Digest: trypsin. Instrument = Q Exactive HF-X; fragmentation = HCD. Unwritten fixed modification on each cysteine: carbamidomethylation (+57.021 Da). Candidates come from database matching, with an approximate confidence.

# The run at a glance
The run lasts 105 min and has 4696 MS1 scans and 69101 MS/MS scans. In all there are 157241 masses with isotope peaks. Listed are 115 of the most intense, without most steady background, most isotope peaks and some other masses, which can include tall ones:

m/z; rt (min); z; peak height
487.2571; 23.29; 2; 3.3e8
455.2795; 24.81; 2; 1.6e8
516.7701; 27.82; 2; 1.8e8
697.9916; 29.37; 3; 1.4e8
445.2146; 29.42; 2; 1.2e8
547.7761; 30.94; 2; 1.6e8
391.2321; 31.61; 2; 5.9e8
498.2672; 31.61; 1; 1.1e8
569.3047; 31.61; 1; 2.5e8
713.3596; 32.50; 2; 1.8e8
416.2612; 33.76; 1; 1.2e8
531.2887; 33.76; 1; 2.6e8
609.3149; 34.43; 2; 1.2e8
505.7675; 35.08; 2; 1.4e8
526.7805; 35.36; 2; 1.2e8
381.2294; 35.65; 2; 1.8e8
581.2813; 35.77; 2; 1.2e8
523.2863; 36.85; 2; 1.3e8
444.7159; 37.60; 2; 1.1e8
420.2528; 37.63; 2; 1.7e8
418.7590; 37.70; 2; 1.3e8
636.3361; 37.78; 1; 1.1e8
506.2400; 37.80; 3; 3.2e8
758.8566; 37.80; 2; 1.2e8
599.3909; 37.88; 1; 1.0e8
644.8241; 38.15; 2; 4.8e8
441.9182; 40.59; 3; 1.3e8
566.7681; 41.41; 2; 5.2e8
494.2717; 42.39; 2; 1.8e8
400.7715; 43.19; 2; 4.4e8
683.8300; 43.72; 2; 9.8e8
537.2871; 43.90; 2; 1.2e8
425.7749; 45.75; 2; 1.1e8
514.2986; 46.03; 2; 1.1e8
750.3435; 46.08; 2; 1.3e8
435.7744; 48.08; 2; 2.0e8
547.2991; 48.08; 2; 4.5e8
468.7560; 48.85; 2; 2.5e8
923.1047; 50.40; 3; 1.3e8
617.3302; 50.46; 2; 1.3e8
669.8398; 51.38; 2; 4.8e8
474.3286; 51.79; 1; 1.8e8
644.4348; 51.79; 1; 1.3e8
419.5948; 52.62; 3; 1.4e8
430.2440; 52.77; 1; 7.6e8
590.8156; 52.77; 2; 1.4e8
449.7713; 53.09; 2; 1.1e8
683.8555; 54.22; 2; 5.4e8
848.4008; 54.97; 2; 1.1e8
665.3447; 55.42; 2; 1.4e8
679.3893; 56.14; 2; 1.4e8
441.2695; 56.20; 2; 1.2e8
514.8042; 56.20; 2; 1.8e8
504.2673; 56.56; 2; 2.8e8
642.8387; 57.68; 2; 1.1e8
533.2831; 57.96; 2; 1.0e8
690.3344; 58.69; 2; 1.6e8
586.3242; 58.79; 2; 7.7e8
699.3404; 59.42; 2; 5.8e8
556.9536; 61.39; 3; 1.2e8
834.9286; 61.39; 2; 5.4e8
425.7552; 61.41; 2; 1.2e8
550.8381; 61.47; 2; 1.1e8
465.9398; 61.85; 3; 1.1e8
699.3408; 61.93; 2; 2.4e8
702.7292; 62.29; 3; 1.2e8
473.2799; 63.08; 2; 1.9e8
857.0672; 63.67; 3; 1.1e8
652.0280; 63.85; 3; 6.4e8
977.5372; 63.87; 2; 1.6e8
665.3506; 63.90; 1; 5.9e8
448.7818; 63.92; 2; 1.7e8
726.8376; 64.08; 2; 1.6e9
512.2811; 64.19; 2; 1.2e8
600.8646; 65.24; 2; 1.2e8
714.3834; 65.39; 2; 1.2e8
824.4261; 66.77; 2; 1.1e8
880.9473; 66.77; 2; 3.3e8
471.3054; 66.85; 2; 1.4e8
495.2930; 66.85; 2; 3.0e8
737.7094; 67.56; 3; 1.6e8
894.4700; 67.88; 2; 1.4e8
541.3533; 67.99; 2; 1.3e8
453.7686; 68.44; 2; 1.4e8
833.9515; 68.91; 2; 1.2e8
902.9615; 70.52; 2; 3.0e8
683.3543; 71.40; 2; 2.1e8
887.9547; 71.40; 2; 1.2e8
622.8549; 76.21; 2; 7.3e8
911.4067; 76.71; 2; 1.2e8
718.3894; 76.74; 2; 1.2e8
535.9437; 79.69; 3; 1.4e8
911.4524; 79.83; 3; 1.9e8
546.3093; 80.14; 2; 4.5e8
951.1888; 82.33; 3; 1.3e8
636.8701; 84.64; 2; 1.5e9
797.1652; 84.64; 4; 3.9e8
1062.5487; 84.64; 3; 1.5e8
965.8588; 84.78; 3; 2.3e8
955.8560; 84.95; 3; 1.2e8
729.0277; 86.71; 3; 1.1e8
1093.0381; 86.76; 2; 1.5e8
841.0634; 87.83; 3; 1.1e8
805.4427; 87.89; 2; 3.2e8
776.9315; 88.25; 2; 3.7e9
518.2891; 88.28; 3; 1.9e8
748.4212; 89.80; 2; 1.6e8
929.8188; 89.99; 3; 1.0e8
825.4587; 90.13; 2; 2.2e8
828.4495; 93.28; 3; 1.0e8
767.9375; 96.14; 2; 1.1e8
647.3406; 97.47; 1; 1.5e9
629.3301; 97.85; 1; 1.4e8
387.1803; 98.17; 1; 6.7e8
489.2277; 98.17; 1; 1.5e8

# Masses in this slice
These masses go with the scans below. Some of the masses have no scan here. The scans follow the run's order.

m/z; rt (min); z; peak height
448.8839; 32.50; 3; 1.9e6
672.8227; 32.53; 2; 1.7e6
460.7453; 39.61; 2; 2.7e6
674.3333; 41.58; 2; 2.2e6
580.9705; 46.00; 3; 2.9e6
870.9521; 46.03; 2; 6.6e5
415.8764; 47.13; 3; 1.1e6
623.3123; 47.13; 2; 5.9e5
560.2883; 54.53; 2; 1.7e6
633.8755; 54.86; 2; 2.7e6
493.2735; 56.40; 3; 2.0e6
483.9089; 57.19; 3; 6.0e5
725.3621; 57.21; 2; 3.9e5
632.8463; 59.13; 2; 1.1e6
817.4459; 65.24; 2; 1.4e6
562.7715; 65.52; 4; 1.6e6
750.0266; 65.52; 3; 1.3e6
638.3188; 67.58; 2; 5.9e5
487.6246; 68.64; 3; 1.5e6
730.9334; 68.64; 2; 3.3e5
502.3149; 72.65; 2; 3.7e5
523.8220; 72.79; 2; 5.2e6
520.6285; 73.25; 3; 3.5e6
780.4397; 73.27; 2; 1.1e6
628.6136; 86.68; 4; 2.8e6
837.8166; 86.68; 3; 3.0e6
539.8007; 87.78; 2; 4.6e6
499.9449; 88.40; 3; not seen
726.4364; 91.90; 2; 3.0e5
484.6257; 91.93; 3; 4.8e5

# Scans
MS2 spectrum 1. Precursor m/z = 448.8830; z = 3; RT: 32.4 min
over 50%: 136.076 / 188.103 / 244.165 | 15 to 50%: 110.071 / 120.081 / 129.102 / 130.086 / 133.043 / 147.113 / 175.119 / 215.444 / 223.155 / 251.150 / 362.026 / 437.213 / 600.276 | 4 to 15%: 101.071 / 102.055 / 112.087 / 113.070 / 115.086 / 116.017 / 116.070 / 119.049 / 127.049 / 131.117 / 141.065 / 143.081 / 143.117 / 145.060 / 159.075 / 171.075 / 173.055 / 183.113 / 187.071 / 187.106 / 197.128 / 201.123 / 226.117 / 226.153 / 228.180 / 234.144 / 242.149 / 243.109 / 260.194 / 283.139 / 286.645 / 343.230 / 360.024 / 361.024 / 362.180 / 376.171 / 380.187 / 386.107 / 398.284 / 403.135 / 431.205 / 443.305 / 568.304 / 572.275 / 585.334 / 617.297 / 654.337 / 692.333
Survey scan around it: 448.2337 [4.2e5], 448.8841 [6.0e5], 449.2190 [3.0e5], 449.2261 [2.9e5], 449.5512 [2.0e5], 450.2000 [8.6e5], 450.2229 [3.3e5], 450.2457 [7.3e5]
ID: HIEGYCNQVPK
Posterior probability: 99%
Marked peaks: y1 +K = 147.113; y2 +P = 244.165; y3 +V = 343.230; y5 +NQ = 585.334; b2 +HI = 251.150; b4 +EG = 437.213; b5 +Y = 600.276; y1-H2O = 129.102; y1-NH3 = 130.086; y2-H2O = 226.153; y5-NH3 = 568.304; b3-H2O = 362.180; a2 = 223.155; EG-CO internal = 159.075; EG internal = 187.071; VP internal = 197.128; NQ internal = 243.109; CNQ internal = 403.135; immonium Q = 101.071; immonium E = 102.055; immonium H = 110.071; immonium C(cam) = 133.043; immonium Y = 136.076

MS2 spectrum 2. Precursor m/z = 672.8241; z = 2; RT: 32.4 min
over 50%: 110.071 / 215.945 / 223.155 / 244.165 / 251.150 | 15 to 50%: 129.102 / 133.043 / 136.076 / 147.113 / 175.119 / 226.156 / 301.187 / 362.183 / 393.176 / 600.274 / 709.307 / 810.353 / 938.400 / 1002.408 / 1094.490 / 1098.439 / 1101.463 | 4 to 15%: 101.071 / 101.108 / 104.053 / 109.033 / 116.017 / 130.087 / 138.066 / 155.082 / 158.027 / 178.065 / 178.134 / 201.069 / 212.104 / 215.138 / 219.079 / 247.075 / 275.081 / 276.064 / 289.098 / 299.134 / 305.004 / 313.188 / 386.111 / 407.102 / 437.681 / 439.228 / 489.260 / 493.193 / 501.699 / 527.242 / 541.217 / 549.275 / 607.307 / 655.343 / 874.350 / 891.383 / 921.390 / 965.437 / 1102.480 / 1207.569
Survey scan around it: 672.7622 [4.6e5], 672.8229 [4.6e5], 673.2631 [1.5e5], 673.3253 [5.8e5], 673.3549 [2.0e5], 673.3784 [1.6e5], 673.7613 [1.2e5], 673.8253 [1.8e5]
Same neutral mass as scan 1, at another charge and at about the same time. The peaks in common include scan 1's b2, b5, y1 and y2.
ID: HIEGYCNQVPK
Posterior probability: 99%
Marked peaks: y1 +K = 147.113; y2 +P = 244.165; y8 = 965.437; y9 +E = 1094.490; y10 +I = 1207.569; b2 +HI = 251.150; b5 +EGY = 600.274; b7 +CN = 874.350; b7++ = 437.681; b8 +Q = 1002.408; b8++ = 501.699; b9 +V = 1101.463; y1-H2O = 129.102; y1-NH3 = 130.087; y2-H2O = 226.156; b3-H2O = 362.183; b8-NH3++ = 493.193; a2 = 223.155; CN internal = 275.081; NQVP internal = 439.228; immonium Q = 101.071; immonium K = 101.108; immonium H = 110.071; immonium C(cam) = 133.043; immonium Y = 136.076

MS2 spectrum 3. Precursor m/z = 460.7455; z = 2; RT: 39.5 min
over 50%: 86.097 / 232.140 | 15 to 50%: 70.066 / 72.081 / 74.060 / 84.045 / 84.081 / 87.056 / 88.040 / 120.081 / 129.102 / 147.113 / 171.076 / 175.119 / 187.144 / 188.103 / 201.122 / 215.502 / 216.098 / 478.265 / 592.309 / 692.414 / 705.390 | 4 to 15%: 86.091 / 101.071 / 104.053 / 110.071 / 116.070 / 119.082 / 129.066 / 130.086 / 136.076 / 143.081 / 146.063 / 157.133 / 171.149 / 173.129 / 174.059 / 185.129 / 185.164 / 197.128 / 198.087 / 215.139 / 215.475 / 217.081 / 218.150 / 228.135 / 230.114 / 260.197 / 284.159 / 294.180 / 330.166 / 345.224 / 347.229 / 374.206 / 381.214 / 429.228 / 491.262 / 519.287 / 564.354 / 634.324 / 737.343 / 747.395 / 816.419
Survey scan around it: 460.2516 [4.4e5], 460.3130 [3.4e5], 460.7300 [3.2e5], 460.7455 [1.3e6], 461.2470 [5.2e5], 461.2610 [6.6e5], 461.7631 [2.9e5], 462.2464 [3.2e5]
ID: NTLNPSFK
Posterior probability: 95%
Marked peaks: y1 +K = 147.113; y2 +F = 294.180; y3 +S = 381.214; y4 +P = 478.265; y5 +N = 592.309; y6 +L = 705.390; b2 +NT = 216.098; y1-H2O = 129.102; y1-NH3 = 130.086; b2-H2O = 198.087; a1 = 87.056; a2 = 188.103; immonium P = 70.066; immonium T = 74.060; immonium K-NH3 = 84.081; immonium L/I = 86.097; immonium F = 120.081

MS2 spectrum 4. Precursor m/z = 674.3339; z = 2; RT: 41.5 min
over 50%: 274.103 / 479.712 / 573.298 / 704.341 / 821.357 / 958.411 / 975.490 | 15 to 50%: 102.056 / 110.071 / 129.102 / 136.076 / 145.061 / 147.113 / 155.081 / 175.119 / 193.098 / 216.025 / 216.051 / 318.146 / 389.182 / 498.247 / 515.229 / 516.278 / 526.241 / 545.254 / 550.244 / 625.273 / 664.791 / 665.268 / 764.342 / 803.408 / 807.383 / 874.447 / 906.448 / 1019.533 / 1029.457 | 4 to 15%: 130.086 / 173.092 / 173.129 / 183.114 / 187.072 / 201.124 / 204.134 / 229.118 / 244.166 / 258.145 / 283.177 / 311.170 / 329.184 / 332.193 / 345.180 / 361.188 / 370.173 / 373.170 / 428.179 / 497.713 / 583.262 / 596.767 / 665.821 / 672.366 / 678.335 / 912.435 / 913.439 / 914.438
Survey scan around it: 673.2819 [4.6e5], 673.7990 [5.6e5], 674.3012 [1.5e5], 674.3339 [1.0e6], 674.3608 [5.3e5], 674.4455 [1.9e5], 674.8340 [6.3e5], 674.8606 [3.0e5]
ID: SGEVTAVMGPSGAGK
Posterior probability: 99%
Marked peaks: y1 +K = 147.113; y2 +G = 204.134; y4 +GA = 332.193; y6 +PS = 516.278; y7 +G = 573.298; y8 +M = 704.341; y9 +V = 803.408; y10 +A = 874.447; y11 +T = 975.490; b2 +SG = 145.061; b3 +E = 274.103; b4 +V = 373.170; b6 +TA = 545.254; y1-H2O = 129.102; y1-NH3 = 130.086; y3-NH3 = 258.145; precursor-NH3++ = 665.821; PSGAG internal = 370.173; immonium E = 102.056

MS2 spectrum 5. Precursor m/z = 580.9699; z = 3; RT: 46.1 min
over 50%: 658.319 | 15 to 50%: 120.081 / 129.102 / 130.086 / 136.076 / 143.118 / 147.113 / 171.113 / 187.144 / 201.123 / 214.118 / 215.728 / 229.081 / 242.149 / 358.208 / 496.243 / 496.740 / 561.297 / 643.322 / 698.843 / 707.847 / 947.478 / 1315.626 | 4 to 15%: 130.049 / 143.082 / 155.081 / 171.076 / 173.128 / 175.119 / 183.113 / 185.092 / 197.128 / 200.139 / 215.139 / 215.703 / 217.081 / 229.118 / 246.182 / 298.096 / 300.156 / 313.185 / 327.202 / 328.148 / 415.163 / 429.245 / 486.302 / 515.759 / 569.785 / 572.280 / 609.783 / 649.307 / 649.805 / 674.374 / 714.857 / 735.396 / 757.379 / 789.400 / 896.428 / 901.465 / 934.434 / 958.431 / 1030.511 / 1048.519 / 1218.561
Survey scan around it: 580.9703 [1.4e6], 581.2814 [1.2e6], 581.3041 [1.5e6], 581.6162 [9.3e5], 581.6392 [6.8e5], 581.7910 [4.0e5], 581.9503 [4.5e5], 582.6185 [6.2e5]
ID: VAAALPGMENTAEKPNK
Posterior probability: 99%
Marked peaks: y1 +K = 147.113; y3 +PN = 358.208; y4 +K = 486.302; y8 = 901.465; y9 +E = 1030.511; y9++ = 515.759; y11 +GM = 1218.561; y11++ = 609.783; y12 +P = 1315.626; y12++ = 658.319; y13++ +L = 714.857; b2 +VA = 171.113; b3 +A = 242.149; b4 +A = 313.185; y1-H2O = 129.102; y1-NH3 = 130.086; y10-H2O++ = 572.280; y12-H2O++ = 649.307; y12-NH3++ = 649.805; a2 = 143.118; AAA internal = 214.118; AAAL internal = 327.202; PGME internal = 415.163

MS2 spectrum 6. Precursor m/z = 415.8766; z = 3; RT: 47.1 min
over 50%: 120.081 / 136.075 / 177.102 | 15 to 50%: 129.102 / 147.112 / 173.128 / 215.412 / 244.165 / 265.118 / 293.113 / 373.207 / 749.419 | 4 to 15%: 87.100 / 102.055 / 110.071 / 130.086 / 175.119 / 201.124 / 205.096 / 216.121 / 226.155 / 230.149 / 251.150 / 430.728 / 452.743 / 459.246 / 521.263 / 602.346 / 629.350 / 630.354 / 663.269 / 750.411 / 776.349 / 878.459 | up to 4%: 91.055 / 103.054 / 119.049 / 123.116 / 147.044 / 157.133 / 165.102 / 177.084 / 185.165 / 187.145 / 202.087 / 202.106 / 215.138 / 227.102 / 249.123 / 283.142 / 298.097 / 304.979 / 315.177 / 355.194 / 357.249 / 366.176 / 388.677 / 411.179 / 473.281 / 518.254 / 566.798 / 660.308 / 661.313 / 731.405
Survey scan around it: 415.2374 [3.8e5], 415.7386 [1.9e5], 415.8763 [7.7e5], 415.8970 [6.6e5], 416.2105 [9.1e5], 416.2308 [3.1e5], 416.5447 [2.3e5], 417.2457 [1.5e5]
ID: GFYEFTKPEK
Posterior probability: 95%
Could also be: GFYEFTKEPK [5%]
The peaks leave doubt about the order of one residue pair.
Marked peaks for the leading candidate: y1 +K = 147.112; y3 +PE = 373.207; y5 +TK = 602.346; y6 +F = 749.419; y7 +E = 878.459; y8++ +Y = 521.263; b2 +GF = 205.096; y1-H2O = 129.102; y1-NH3 = 130.086; y3-H2O = 355.194; y6-H2O = 731.405; y7-H2O++ = 430.728; a2 = 177.102; KP internal = 226.155; PE internal = 227.102; TK internal = 230.149; FT internal = 249.123; YE-CO internal = 265.118; YE internal = 293.113; immonium E = 102.055; immonium F = 120.081; immonium Y = 136.075

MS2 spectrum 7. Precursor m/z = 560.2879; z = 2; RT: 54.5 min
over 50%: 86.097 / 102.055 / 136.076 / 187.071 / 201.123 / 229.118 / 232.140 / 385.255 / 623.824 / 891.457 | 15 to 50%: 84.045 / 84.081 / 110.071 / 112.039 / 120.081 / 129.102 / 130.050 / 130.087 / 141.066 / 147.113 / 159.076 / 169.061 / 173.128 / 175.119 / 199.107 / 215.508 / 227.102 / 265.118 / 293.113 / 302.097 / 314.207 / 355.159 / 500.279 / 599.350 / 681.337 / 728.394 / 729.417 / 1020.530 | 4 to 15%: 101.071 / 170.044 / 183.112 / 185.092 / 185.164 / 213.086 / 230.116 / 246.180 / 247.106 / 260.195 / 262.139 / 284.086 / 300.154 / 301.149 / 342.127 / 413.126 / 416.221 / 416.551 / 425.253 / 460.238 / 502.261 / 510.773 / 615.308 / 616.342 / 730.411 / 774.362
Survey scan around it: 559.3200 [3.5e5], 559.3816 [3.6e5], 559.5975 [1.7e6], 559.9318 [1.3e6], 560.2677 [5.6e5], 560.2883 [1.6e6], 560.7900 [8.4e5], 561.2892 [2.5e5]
ID: VEYEVDPLR
Posterior probability: 99%
Marked peaks: y1 +R = 175.119; y3 +PL = 385.255; y4 +D = 500.279; y5 +V = 599.350; y6 +E = 728.394; y7 +Y = 891.457; b2 +VE = 229.118; a2 = 201.123; immonium E-H2O = 84.045; immonium L/I = 86.097; immonium E = 102.055; immonium Y = 136.076

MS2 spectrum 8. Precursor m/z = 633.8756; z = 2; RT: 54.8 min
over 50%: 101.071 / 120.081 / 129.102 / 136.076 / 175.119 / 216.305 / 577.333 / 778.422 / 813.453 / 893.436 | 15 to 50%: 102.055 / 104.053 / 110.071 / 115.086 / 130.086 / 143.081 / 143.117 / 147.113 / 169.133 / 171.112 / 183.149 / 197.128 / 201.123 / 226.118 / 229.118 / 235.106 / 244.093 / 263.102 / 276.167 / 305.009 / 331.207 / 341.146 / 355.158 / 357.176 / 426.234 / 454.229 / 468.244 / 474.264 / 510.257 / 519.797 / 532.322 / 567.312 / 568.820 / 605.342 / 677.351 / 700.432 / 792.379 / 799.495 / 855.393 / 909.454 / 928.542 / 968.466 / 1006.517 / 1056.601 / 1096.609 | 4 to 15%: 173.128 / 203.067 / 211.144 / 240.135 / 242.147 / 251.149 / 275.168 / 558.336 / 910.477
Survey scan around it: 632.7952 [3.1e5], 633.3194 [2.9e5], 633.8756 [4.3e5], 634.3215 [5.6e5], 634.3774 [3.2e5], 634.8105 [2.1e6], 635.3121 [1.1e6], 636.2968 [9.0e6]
ID: LPQEVLIQAQK
Posterior probability: 99%
Marked peaks: y1 +K = 147.113; y2 +Q = 275.168; y4 +QA = 474.264; y6 +LI = 700.432; y7 +V = 799.495; y8 +E = 928.542; y9 +Q = 1056.601; y10++ +P = 577.333; b2 +LP = 211.144; b4 +QE = 468.244; b5 +V = 567.312; y1-H2O = 129.102; y1-NH3 = 130.086; y9-H2O++ = 519.797; y10-NH3++ = 568.820; a2 = 183.149; immonium Q = 101.071; immonium E = 102.055

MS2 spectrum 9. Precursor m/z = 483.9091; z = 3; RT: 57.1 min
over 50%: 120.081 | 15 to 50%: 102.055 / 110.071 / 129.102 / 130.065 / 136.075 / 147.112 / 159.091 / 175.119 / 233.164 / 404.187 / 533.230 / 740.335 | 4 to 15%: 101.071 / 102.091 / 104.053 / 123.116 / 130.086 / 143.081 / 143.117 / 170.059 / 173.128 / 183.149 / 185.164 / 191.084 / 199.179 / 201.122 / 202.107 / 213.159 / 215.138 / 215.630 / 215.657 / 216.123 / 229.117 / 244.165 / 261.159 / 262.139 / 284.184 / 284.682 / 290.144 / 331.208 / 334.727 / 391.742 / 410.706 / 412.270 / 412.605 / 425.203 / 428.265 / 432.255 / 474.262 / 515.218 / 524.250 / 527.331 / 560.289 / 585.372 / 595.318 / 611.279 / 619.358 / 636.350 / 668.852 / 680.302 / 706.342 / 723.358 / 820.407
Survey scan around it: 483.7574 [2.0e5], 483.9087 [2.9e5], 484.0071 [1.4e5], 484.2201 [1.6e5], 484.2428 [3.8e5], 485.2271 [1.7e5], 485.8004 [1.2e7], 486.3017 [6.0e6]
ID: KWIVENFENDR
Posterior probability: 99%
Marked peaks: y1 +R = 175.119; y2 +D = 290.144; y3 +N = 404.187; y4 +E = 533.230; y5 +F = 680.302; b3 +KWI = 428.265; b4 +V = 527.331; y4-H2O = 515.218; immonium E = 102.055; immonium F = 120.081; immonium W = 159.091

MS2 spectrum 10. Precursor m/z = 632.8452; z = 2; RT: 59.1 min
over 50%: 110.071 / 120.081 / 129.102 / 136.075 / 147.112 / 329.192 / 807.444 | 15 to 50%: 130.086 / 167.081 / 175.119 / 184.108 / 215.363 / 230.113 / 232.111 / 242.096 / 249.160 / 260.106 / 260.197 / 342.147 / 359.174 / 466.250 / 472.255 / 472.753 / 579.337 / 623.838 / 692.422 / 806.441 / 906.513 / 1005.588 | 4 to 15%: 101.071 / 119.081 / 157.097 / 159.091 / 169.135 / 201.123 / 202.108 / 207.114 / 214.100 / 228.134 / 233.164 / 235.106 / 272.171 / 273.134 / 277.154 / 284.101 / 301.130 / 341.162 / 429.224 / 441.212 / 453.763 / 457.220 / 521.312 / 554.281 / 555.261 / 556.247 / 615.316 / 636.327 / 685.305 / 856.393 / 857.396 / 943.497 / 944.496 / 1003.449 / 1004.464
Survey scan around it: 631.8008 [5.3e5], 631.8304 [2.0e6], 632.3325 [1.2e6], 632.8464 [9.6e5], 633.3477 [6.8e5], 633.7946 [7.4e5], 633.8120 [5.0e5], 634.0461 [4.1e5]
ID: unidentified

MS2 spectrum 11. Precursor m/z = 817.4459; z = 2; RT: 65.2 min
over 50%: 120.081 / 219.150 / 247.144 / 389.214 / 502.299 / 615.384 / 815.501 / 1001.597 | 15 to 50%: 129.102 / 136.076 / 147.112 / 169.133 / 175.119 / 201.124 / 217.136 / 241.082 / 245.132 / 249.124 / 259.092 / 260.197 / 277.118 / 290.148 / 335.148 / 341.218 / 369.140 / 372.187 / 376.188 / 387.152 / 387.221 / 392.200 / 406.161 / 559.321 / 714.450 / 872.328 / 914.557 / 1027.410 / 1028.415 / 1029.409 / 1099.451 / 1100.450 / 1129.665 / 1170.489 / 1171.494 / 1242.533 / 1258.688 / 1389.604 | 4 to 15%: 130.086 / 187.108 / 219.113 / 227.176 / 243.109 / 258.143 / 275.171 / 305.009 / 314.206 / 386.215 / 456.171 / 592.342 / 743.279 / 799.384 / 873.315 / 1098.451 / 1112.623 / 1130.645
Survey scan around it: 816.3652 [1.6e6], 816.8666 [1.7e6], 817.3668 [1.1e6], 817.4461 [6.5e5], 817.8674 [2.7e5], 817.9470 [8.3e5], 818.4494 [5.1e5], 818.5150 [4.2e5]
ID: VFEEQSVTVIINQK
Posterior probability: 99%
Marked peaks: y1 +K = 147.112; y2 +Q = 275.171; y3 +N = 389.214; y4 +I = 502.299; y5 +I = 615.384; y6 +V = 714.450; y7 +T = 815.501; y8 +V = 914.557; y9 +S = 1001.597; y10 +Q = 1129.665; y11 +E = 1258.688; b2 +VF = 247.144; b3 +E = 376.188; y1-H2O = 129.102; y1-NH3 = 130.086; y2-NH3 = 258.143; y3-NH3 = 372.187; y10-NH3 = 1112.623; a2 = 219.150; SV internal = 187.108; VT internal = 201.124; II internal = 227.176; EE-H2O internal = 241.082; NQ internal = 243.109; FE-CO internal = 249.124; EE internal = 259.092; FE internal = 277.118; TVI internal = 314.206; IIN internal = 341.218; EEQ-H2O internal = 369.140; EEQ internal = 387.152; SVTV internal = 387.221; FEE internal = 406.161; immonium F = 120.081

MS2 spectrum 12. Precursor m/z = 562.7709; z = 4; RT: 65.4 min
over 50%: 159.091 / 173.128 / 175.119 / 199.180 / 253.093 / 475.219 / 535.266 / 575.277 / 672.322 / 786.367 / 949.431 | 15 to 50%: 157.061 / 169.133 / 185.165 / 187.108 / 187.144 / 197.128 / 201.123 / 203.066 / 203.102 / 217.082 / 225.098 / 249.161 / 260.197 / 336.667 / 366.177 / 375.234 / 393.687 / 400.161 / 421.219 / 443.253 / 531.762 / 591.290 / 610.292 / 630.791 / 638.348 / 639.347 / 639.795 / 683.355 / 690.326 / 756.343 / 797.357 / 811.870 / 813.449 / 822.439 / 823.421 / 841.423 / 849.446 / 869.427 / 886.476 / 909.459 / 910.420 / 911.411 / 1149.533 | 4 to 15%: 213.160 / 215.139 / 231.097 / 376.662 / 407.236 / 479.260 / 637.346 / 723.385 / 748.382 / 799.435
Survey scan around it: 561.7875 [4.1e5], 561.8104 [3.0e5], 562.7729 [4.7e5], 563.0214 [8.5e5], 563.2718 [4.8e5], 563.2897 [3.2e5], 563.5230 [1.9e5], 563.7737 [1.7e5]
ID: LIDHFGWTESIYNHCTVR
Posterior probability: 99%
Marked peaks: y1 +R = 175.119; y3 +TV = 375.234; y4 +C = 535.266; y5 +H = 672.322; y5++ = 336.667; y6 +N = 786.367; y6++ = 393.687; y7 +Y = 949.431; y7++ = 475.219; y8++ +I = 531.762; y9 +S = 1149.533; y9++ = 575.277; y10++ +E = 639.795; y11++ +T = 690.326; y13++ +GW = 811.870; b4 = 479.260; b6 +FG = 683.355; b7 +W = 869.427; y10-H2O++ = 630.791; a2 = 199.180; SI-CO internal = 173.128; SI internal = 201.123; TE-CO internal = 203.102; ES internal = 217.082; DH-CO internal = 225.098; TE internal = 231.097; DH internal = 253.093; IDH internal = 366.177; DHF internal = 400.161; immonium W = 159.091

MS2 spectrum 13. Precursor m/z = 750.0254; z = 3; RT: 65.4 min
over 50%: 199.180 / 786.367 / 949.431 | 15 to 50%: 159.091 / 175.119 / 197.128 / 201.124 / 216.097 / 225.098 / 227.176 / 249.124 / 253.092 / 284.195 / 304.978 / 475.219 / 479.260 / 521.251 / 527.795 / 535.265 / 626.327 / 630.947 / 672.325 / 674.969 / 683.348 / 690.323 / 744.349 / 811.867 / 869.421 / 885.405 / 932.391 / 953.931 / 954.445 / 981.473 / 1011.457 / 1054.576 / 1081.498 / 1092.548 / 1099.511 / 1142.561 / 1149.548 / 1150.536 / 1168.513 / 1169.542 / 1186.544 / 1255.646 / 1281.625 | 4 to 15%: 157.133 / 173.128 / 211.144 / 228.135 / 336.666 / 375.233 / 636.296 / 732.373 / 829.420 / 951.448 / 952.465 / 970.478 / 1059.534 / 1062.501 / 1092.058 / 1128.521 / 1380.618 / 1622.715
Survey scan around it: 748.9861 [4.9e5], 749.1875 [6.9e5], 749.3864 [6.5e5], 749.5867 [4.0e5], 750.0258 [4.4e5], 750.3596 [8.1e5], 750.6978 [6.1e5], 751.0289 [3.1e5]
The same neutral mass as scan 12, at another charge and at about the same time. Shared peaks include that scan's y5, y5++, y6, y7, y7++, y9, y11++ and y13++.
ID: LIDHFGWTESIYNHCTVR
Posterior probability: 99%
Marked peaks: y1 +R = 175.119; y3 +TV = 375.233; y4 +C = 535.265; y5 +H = 672.325; y5++ = 336.666; y6 +N = 786.367; y7 +Y = 949.431; y7++ = 475.219; y8 +I = 1062.501; y9 +S = 1149.548; y11++ +TE = 690.323; y13 +GW = 1622.715; y13++ = 811.867; y14++ +F = 885.405; y15++ +H = 953.931; y15+++ = 636.296; y16++ +D = 1011.457; b2 +LI = 227.176; b4 +DH = 479.260; b5 +F = 626.327; b6 +G = 683.348; b7 +W = 869.421; b8 +T = 970.478; b9 +E = 1099.511; b10 +S = 1186.544; y7-NH3 = 932.391; b8-H2O = 952.465; b9-H2O = 1081.498; b11-H2O = 1281.625; a2 = 199.180; precursor-NH3+++ = 744.349; SI-CO internal = 173.128; SI internal = 201.124; DH-CO internal = 225.098; DH internal = 253.092; immonium W = 159.091

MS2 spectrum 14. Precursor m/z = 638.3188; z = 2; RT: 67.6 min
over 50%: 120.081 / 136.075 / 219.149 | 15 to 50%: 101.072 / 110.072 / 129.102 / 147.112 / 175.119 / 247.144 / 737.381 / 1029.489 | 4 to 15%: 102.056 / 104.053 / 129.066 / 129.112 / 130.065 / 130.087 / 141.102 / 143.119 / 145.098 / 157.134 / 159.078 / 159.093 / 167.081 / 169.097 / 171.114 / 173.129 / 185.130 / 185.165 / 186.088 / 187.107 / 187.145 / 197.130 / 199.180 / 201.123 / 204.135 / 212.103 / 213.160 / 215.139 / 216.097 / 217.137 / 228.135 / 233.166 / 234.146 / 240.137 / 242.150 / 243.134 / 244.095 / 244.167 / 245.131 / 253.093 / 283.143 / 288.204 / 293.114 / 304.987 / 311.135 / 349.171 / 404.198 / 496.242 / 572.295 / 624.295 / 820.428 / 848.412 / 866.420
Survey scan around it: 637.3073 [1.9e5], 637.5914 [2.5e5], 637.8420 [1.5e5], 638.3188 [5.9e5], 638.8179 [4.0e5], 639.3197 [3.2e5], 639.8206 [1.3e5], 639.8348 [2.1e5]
ID: VFYELQFSDK
Posterior probability: 99%
Marked peaks: y1 +K = 147.112; y3 +SD = 349.171; y4 +F = 496.242; y5 +Q = 624.295; y6 +L = 737.381; y7 +E = 866.420; y8 +Y = 1029.489; b2 +VF = 247.144; y1-H2O = 129.102; y1-NH3 = 130.087; y7-H2O = 848.412; a2 = 219.149; EL-CO internal = 215.139; LQ internal = 242.150; EL internal = 243.134; YE internal = 293.114; immonium Q = 101.072; immonium E = 102.056; immonium F = 120.081; immonium Y = 136.075

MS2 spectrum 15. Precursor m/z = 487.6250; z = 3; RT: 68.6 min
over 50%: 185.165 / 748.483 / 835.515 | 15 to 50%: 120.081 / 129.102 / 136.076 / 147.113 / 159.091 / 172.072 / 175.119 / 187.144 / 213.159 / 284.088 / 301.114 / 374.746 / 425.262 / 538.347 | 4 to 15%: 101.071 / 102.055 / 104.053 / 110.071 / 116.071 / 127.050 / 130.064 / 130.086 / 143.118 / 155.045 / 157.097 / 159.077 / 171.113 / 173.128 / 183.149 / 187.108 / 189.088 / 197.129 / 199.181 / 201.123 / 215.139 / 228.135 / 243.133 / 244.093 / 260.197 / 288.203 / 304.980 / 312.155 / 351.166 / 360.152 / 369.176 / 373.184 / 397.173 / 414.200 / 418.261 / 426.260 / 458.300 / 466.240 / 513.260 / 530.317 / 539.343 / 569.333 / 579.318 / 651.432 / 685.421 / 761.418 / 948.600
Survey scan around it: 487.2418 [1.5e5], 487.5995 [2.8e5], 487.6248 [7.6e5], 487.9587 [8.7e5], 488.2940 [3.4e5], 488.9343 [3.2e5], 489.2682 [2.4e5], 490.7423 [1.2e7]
ID: VIGNEISPIIHLR
Posterior probability: 99%
Marked peaks: y1 +R = 175.119; y2 +L = 288.203; y3 +H = 425.262; y4 +I = 538.347; y5 +I = 651.432; y6 +P = 748.483; y6++ = 374.746; y7 +S = 835.515; y7++ = 418.261; y8 +I = 948.600; b2 +VI = 213.159; y9-H2O++ = 530.317; a2 = 185.165; IG-CO internal = 143.118; IG internal = 171.113; GN internal = 172.072; IS-CO internal = 173.128; IS internal = 201.123; EI-CO internal = 215.139; EI internal = 243.133; NE internal = 244.093; GNE internal = 301.114; IGNE internal = 414.200; immonium E = 102.055; immonium H = 110.071

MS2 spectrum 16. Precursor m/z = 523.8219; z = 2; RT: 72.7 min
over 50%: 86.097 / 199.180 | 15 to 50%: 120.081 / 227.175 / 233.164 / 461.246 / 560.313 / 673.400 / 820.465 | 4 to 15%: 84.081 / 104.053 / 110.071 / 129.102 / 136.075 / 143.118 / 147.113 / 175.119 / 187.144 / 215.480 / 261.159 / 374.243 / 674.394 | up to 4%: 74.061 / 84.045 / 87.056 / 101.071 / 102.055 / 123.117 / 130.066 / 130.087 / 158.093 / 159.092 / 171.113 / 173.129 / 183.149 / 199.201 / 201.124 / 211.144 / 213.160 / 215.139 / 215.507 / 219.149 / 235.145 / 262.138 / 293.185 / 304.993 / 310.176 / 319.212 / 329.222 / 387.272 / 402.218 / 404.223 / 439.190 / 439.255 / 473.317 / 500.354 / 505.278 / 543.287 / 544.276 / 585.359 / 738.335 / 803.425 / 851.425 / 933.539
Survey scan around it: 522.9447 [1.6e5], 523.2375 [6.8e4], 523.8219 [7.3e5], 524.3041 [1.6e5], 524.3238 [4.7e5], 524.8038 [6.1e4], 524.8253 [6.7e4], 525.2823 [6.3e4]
ID: LLFLVGQTR
Posterior probability: 98%
Marked peaks: y1 +R = 175.119; y3 +QT = 404.223; y4 +G = 461.246; y5 +V = 560.313; y6 +L = 673.400; y7 +F = 820.465; b2 +LL = 227.175; b3 +F = 374.243; y1-NH3 = 158.093; y5-NH3 = 543.287; a2 = 199.180; LV internal = 213.160; LF-CO internal = 233.164; LF internal = 261.159; immonium T = 74.061; immonium Q-NH3 = 84.045; immonium L/I = 86.097; immonium Q = 101.071; immonium F = 120.081

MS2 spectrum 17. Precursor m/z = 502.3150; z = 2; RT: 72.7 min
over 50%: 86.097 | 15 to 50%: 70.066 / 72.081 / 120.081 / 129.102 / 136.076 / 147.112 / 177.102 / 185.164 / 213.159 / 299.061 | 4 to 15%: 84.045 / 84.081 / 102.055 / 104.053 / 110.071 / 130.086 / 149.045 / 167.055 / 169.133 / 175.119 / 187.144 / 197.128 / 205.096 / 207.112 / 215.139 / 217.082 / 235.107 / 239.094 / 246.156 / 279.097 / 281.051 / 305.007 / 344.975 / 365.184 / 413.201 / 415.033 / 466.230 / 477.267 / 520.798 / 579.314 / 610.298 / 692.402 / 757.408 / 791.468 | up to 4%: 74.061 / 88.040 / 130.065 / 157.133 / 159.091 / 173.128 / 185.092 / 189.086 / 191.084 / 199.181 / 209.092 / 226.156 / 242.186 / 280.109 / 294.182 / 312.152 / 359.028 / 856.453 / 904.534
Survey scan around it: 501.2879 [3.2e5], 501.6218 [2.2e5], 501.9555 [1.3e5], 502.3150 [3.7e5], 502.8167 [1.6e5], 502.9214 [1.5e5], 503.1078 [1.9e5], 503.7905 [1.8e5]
ID: VLVLLTSMK
Posterior probability: 99%
Marked peaks: y1 +K = 147.112; y3 +SM = 365.184; y4 +T = 466.230; y5 +L = 579.314; y6 +L = 692.402; y7 +V = 791.468; b2 +VL = 213.159; y1-H2O = 129.102; y1-NH3 = 130.086; a2 = 185.164; immonium V = 72.081; immonium T = 74.061; immonium K-NH3 = 84.081; immonium L/I = 86.097; immonium M = 104.053

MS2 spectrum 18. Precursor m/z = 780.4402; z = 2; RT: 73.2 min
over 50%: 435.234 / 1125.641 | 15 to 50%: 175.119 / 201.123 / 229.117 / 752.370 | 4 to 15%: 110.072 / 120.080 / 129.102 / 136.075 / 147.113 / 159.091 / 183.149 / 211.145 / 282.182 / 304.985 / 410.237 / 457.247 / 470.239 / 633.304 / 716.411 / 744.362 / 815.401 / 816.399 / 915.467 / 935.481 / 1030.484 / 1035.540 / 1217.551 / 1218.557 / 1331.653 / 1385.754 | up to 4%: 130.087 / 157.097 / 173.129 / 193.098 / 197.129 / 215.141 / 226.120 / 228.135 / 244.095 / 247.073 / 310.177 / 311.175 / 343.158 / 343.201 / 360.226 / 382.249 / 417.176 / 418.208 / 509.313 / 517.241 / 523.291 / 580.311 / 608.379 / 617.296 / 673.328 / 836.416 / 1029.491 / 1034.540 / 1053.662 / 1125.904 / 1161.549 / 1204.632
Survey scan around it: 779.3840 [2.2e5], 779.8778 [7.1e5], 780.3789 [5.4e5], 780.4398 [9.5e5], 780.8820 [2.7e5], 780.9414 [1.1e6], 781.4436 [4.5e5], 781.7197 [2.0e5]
ID: GAPLAVVVFRDPYR
Posterior probability: 99%
Marked peaks: y1 +R = 175.119; y3 +PY = 435.234; y12++ = 716.411; b3 +GAP = 226.120; b5 +LA = 410.237; b6 +V = 509.313; b7 +V = 608.379; b11 = 1125.641; b13 +PY = 1385.754; y3-NH3 = 418.208; y6-NH3 = 836.416; y7-NH3 = 935.481; y8-NH3 = 1034.540; y10-NH3 = 1204.632; PL-CO internal = 183.149; PL internal = 211.145; APL internal = 282.182; immonium F = 120.080; immonium Y = 136.075; y8-NH3 isotope = 1035.540
Probably co-isolated: VEIGMDVAASEFYK (2+, m/z 779.88): y1 = 147.113; b2 = 229.117; y2 = 310.177; y3 = 457.247; b7 = 744.362; b8 = 815.401; y9 = 1029.491; y11 = 1217.551

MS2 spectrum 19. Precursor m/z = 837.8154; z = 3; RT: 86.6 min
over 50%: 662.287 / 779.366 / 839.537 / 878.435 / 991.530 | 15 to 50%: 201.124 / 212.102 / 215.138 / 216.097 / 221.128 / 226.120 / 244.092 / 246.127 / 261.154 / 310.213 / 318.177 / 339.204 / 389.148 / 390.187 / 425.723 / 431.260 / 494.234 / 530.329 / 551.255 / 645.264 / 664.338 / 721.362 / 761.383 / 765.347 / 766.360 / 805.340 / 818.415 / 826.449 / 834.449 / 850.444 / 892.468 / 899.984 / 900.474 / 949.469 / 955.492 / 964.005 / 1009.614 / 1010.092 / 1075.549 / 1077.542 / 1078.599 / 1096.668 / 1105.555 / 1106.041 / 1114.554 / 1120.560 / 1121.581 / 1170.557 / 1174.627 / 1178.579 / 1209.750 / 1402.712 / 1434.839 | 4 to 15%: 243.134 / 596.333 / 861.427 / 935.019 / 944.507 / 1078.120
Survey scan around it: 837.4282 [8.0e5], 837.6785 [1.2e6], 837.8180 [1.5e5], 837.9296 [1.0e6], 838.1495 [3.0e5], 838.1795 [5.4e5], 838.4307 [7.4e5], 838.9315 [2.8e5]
ID: NELHNLLDKPQLSGIPVLVLGNK
Posterior probability: 99%
Marked peaks: y2 +NK = 261.154; y3 +G = 318.177; y4 +L = 431.260; y5 +V = 530.329; y8 +PVL = 839.537; y11 +SGI = 1096.668; y12 +L = 1209.750; y19++ = 1009.614; y20++ +H = 1078.120; b2 +NE = 244.092; b4 +LH = 494.234; b6 +NL = 721.362; b7 +L = 834.449; b8 +D = 949.469; b10 +KP = 1174.627; b17++ = 935.019; a2 = 216.097; IPV internal = 310.213; PQL internal = 339.204

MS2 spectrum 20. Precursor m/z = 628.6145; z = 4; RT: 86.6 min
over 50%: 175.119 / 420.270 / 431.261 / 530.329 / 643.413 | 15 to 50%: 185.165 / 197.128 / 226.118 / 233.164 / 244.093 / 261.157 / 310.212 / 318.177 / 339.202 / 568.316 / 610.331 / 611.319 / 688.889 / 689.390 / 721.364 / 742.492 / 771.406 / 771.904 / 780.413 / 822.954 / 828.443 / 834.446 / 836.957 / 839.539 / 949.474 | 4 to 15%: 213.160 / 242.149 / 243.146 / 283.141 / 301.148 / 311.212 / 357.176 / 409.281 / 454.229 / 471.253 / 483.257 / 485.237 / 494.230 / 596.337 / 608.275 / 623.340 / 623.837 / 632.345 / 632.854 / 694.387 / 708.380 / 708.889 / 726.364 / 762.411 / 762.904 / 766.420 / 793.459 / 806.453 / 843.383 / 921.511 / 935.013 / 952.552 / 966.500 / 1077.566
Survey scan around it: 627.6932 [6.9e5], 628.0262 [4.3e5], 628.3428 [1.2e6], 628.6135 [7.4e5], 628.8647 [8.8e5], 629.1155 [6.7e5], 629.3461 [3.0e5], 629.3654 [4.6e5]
Same neutral mass as scan 19, at another charge and at about the same time. The peaks in common include that scan's b7, b8, b17++, y2, y3, y4, y5 and y8.
ID: NELHNLLDKPQLSGIPVLVLGNK
Posterior probability: 99%
Marked peaks: y2 +NK = 261.157; y3 +G = 318.177; y4 +L = 431.261; y5 +V = 530.329; y6 +L = 643.413; y8 +PV = 839.539; y8++ = 420.270; b2 +NE = 244.093; b3 +L = 357.176; b4 +H = 494.230; b5 +N = 608.275; b6 +L = 721.364; b7 +L = 834.446; b8 +D = 949.474; b9 +K = 1077.566; b12++ +PQL = 708.380; b14++ +SG = 780.413; b15++ +I = 836.957; b17++ +PV = 935.013; b19+++ +LV = 694.387; y2-H2O = 243.146; y3-NH3 = 301.148; b14-H2O++ = 771.406; b14-NH3++ = 771.904; b15-NH3++ = 828.443; a7 = 806.453; VL-CO internal = 185.165; PV internal = 197.128; VL internal = 213.160; PQ internal = 226.118; QL internal = 242.149; IPV internal = 310.212; PQL internal = 339.202; PVLV internal = 409.281; PQLSG internal = 483.257; PQLSGI internal = 596.337

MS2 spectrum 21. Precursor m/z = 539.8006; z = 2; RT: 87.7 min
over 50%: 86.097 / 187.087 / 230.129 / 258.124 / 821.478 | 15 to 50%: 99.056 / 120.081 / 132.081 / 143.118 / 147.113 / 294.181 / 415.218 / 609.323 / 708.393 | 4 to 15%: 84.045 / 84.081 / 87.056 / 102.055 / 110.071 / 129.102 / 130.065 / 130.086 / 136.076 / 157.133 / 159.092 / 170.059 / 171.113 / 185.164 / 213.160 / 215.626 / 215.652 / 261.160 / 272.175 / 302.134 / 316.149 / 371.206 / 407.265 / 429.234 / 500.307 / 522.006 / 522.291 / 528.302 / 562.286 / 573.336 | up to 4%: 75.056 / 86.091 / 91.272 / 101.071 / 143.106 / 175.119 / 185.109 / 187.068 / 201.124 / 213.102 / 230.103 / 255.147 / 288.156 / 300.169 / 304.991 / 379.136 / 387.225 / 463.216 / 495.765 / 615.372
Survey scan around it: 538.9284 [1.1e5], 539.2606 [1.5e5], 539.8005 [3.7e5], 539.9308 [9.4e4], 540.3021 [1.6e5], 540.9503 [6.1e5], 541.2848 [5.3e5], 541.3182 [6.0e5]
ID: AWLVSDIFK
Posterior probability: 99%
Marked peaks: y1 +K = 147.113; y2 +F = 294.181; y3 +I = 407.265; y4 +D = 522.291; y5 +S = 609.323; y6 +V = 708.393; y7 +L = 821.478; b2 +AW = 258.124; b3 +L = 371.206; y1-H2O = 129.102; y1-NH3 = 130.086; y8-NH3++ = 495.765; a2 = 230.129; LV-CO internal = 185.164; LV internal = 213.160; IF internal = 261.160; WL-CO internal = 272.175; WL internal = 300.169; VSD internal = 302.134; SDI internal = 316.149; LVSD internal = 415.218; SDIF internal = 463.216; immonium K-NH3 = 84.081; immonium L/I = 86.097; immonium F = 120.081; immonium W = 159.092

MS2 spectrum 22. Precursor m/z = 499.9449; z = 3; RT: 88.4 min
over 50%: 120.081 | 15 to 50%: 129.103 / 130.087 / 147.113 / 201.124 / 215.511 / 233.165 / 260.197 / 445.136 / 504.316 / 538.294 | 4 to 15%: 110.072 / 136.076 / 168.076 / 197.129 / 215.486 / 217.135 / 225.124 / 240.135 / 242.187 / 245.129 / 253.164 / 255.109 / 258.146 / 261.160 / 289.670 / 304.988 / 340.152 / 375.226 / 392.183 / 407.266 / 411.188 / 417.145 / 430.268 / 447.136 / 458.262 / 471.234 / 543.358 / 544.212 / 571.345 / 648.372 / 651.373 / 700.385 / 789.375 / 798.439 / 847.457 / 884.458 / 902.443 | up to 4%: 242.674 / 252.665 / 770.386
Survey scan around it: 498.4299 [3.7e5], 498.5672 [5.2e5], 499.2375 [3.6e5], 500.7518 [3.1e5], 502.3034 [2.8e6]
ID: KETVLEFLYDLK
Posterior probability: 99%
Marked peaks: y1 +K = 147.113; y2 +L = 260.197; y3 +D = 375.226; y4 +Y = 538.294; y5 +L = 651.373; y6 +F = 798.439; b2 +KE = 258.146; b4 +TV = 458.262; b5 +L = 571.345; b6 +E = 700.385; b7 +F = 847.457; y1-H2O = 129.103; y1-NH3 = 130.087; y2-H2O = 242.187; b2-H2O = 240.135; a4 = 430.268; TV internal = 201.124; FL-CO internal = 233.165; FL internal = 261.160; LYD internal = 392.183; immonium F = 120.081; immonium Y = 136.076

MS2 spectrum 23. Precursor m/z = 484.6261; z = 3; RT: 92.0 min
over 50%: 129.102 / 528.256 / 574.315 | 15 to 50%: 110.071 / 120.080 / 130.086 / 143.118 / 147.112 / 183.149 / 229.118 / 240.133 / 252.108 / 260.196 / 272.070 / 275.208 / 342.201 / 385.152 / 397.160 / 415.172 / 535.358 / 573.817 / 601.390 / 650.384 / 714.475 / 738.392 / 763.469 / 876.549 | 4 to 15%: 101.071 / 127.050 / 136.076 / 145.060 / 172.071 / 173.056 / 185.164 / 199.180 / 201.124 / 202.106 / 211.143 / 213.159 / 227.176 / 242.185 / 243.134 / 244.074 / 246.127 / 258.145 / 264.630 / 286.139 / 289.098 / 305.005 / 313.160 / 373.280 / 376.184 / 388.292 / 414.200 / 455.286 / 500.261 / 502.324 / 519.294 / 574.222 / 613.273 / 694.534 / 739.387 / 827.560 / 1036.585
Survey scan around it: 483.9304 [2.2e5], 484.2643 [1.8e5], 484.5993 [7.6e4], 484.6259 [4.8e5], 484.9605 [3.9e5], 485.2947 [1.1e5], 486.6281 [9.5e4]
ID: HNYLPLIVEILK
Posterior probability: 99%
Marked peaks: y1 +K = 147.112; y2 +L = 260.196; y3 +I = 373.280; y4 +E = 502.324; y5 +V = 601.390; y6 +I = 714.475; y7 +L = 827.560; b2 +HN = 252.108; b3 +Y = 415.172; b4 +L = 528.256; b4++ = 264.630; b5++ +P = 313.160; b6 +L = 738.392; y1-H2O = 129.102; y1-NH3 = 130.086; y2-H2O = 242.185; b3-H2O = 397.160; a4 = 500.261; LP-CO internal = 183.149; IV-CO internal = 185.164; LI-CO internal = 199.180; VE-CO internal = 201.124; LP internal = 211.143; IV internal = 213.159; LI internal = 227.176; VE internal = 229.118; EI internal = 243.134; IVE internal = 342.201; LIVE internal = 455.286; immonium H = 110.071; immonium Y = 136.076

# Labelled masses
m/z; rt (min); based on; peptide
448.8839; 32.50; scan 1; HIEGYCNQVPK
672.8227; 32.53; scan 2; HIEGYCNQVPK
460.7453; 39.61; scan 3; NTLNPSFK
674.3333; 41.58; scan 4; SGEVTAVMGPSGAGK
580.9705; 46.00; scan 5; VAAALPGMENTAEKPNK
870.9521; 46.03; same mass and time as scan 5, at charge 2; VAAALPGMENTAEKPNK
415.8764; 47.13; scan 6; GFYEFTKPEK
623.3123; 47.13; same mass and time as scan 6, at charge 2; GFYEFTKPEK
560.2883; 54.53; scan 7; VEYEVDPLR
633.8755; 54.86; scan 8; LPQEVLIQAQK
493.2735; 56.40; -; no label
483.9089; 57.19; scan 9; KWIVENFENDR
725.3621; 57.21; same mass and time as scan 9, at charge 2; KWIVENFENDR
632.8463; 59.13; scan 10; no label
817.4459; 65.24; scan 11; VFEEQSVTVIINQK
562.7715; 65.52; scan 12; LIDHFGWTESIYNHCTVR
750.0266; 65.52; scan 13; LIDHFGWTESIYNHCTVR
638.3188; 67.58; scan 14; VFYELQFSDK
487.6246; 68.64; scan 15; VIGNEISPIIHLR
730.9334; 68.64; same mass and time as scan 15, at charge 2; VIGNEISPIIHLR
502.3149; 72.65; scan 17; VLVLLTSMK
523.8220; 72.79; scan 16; LLFLVGQTR
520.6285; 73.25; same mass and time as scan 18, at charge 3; GAPLAVVVFRDPYR
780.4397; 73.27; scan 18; GAPLAVVVFRDPYR
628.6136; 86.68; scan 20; NELHNLLDKPQLSGIPVLVLGNK
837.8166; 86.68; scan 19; NELHNLLDKPQLSGIPVLVLGNK
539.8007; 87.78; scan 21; AWLVSDIFK
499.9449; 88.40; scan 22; KETVLEFLYDLK
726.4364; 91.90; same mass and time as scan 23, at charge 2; HNYLPLIVEILK
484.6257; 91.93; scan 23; HNYLPLIVEILK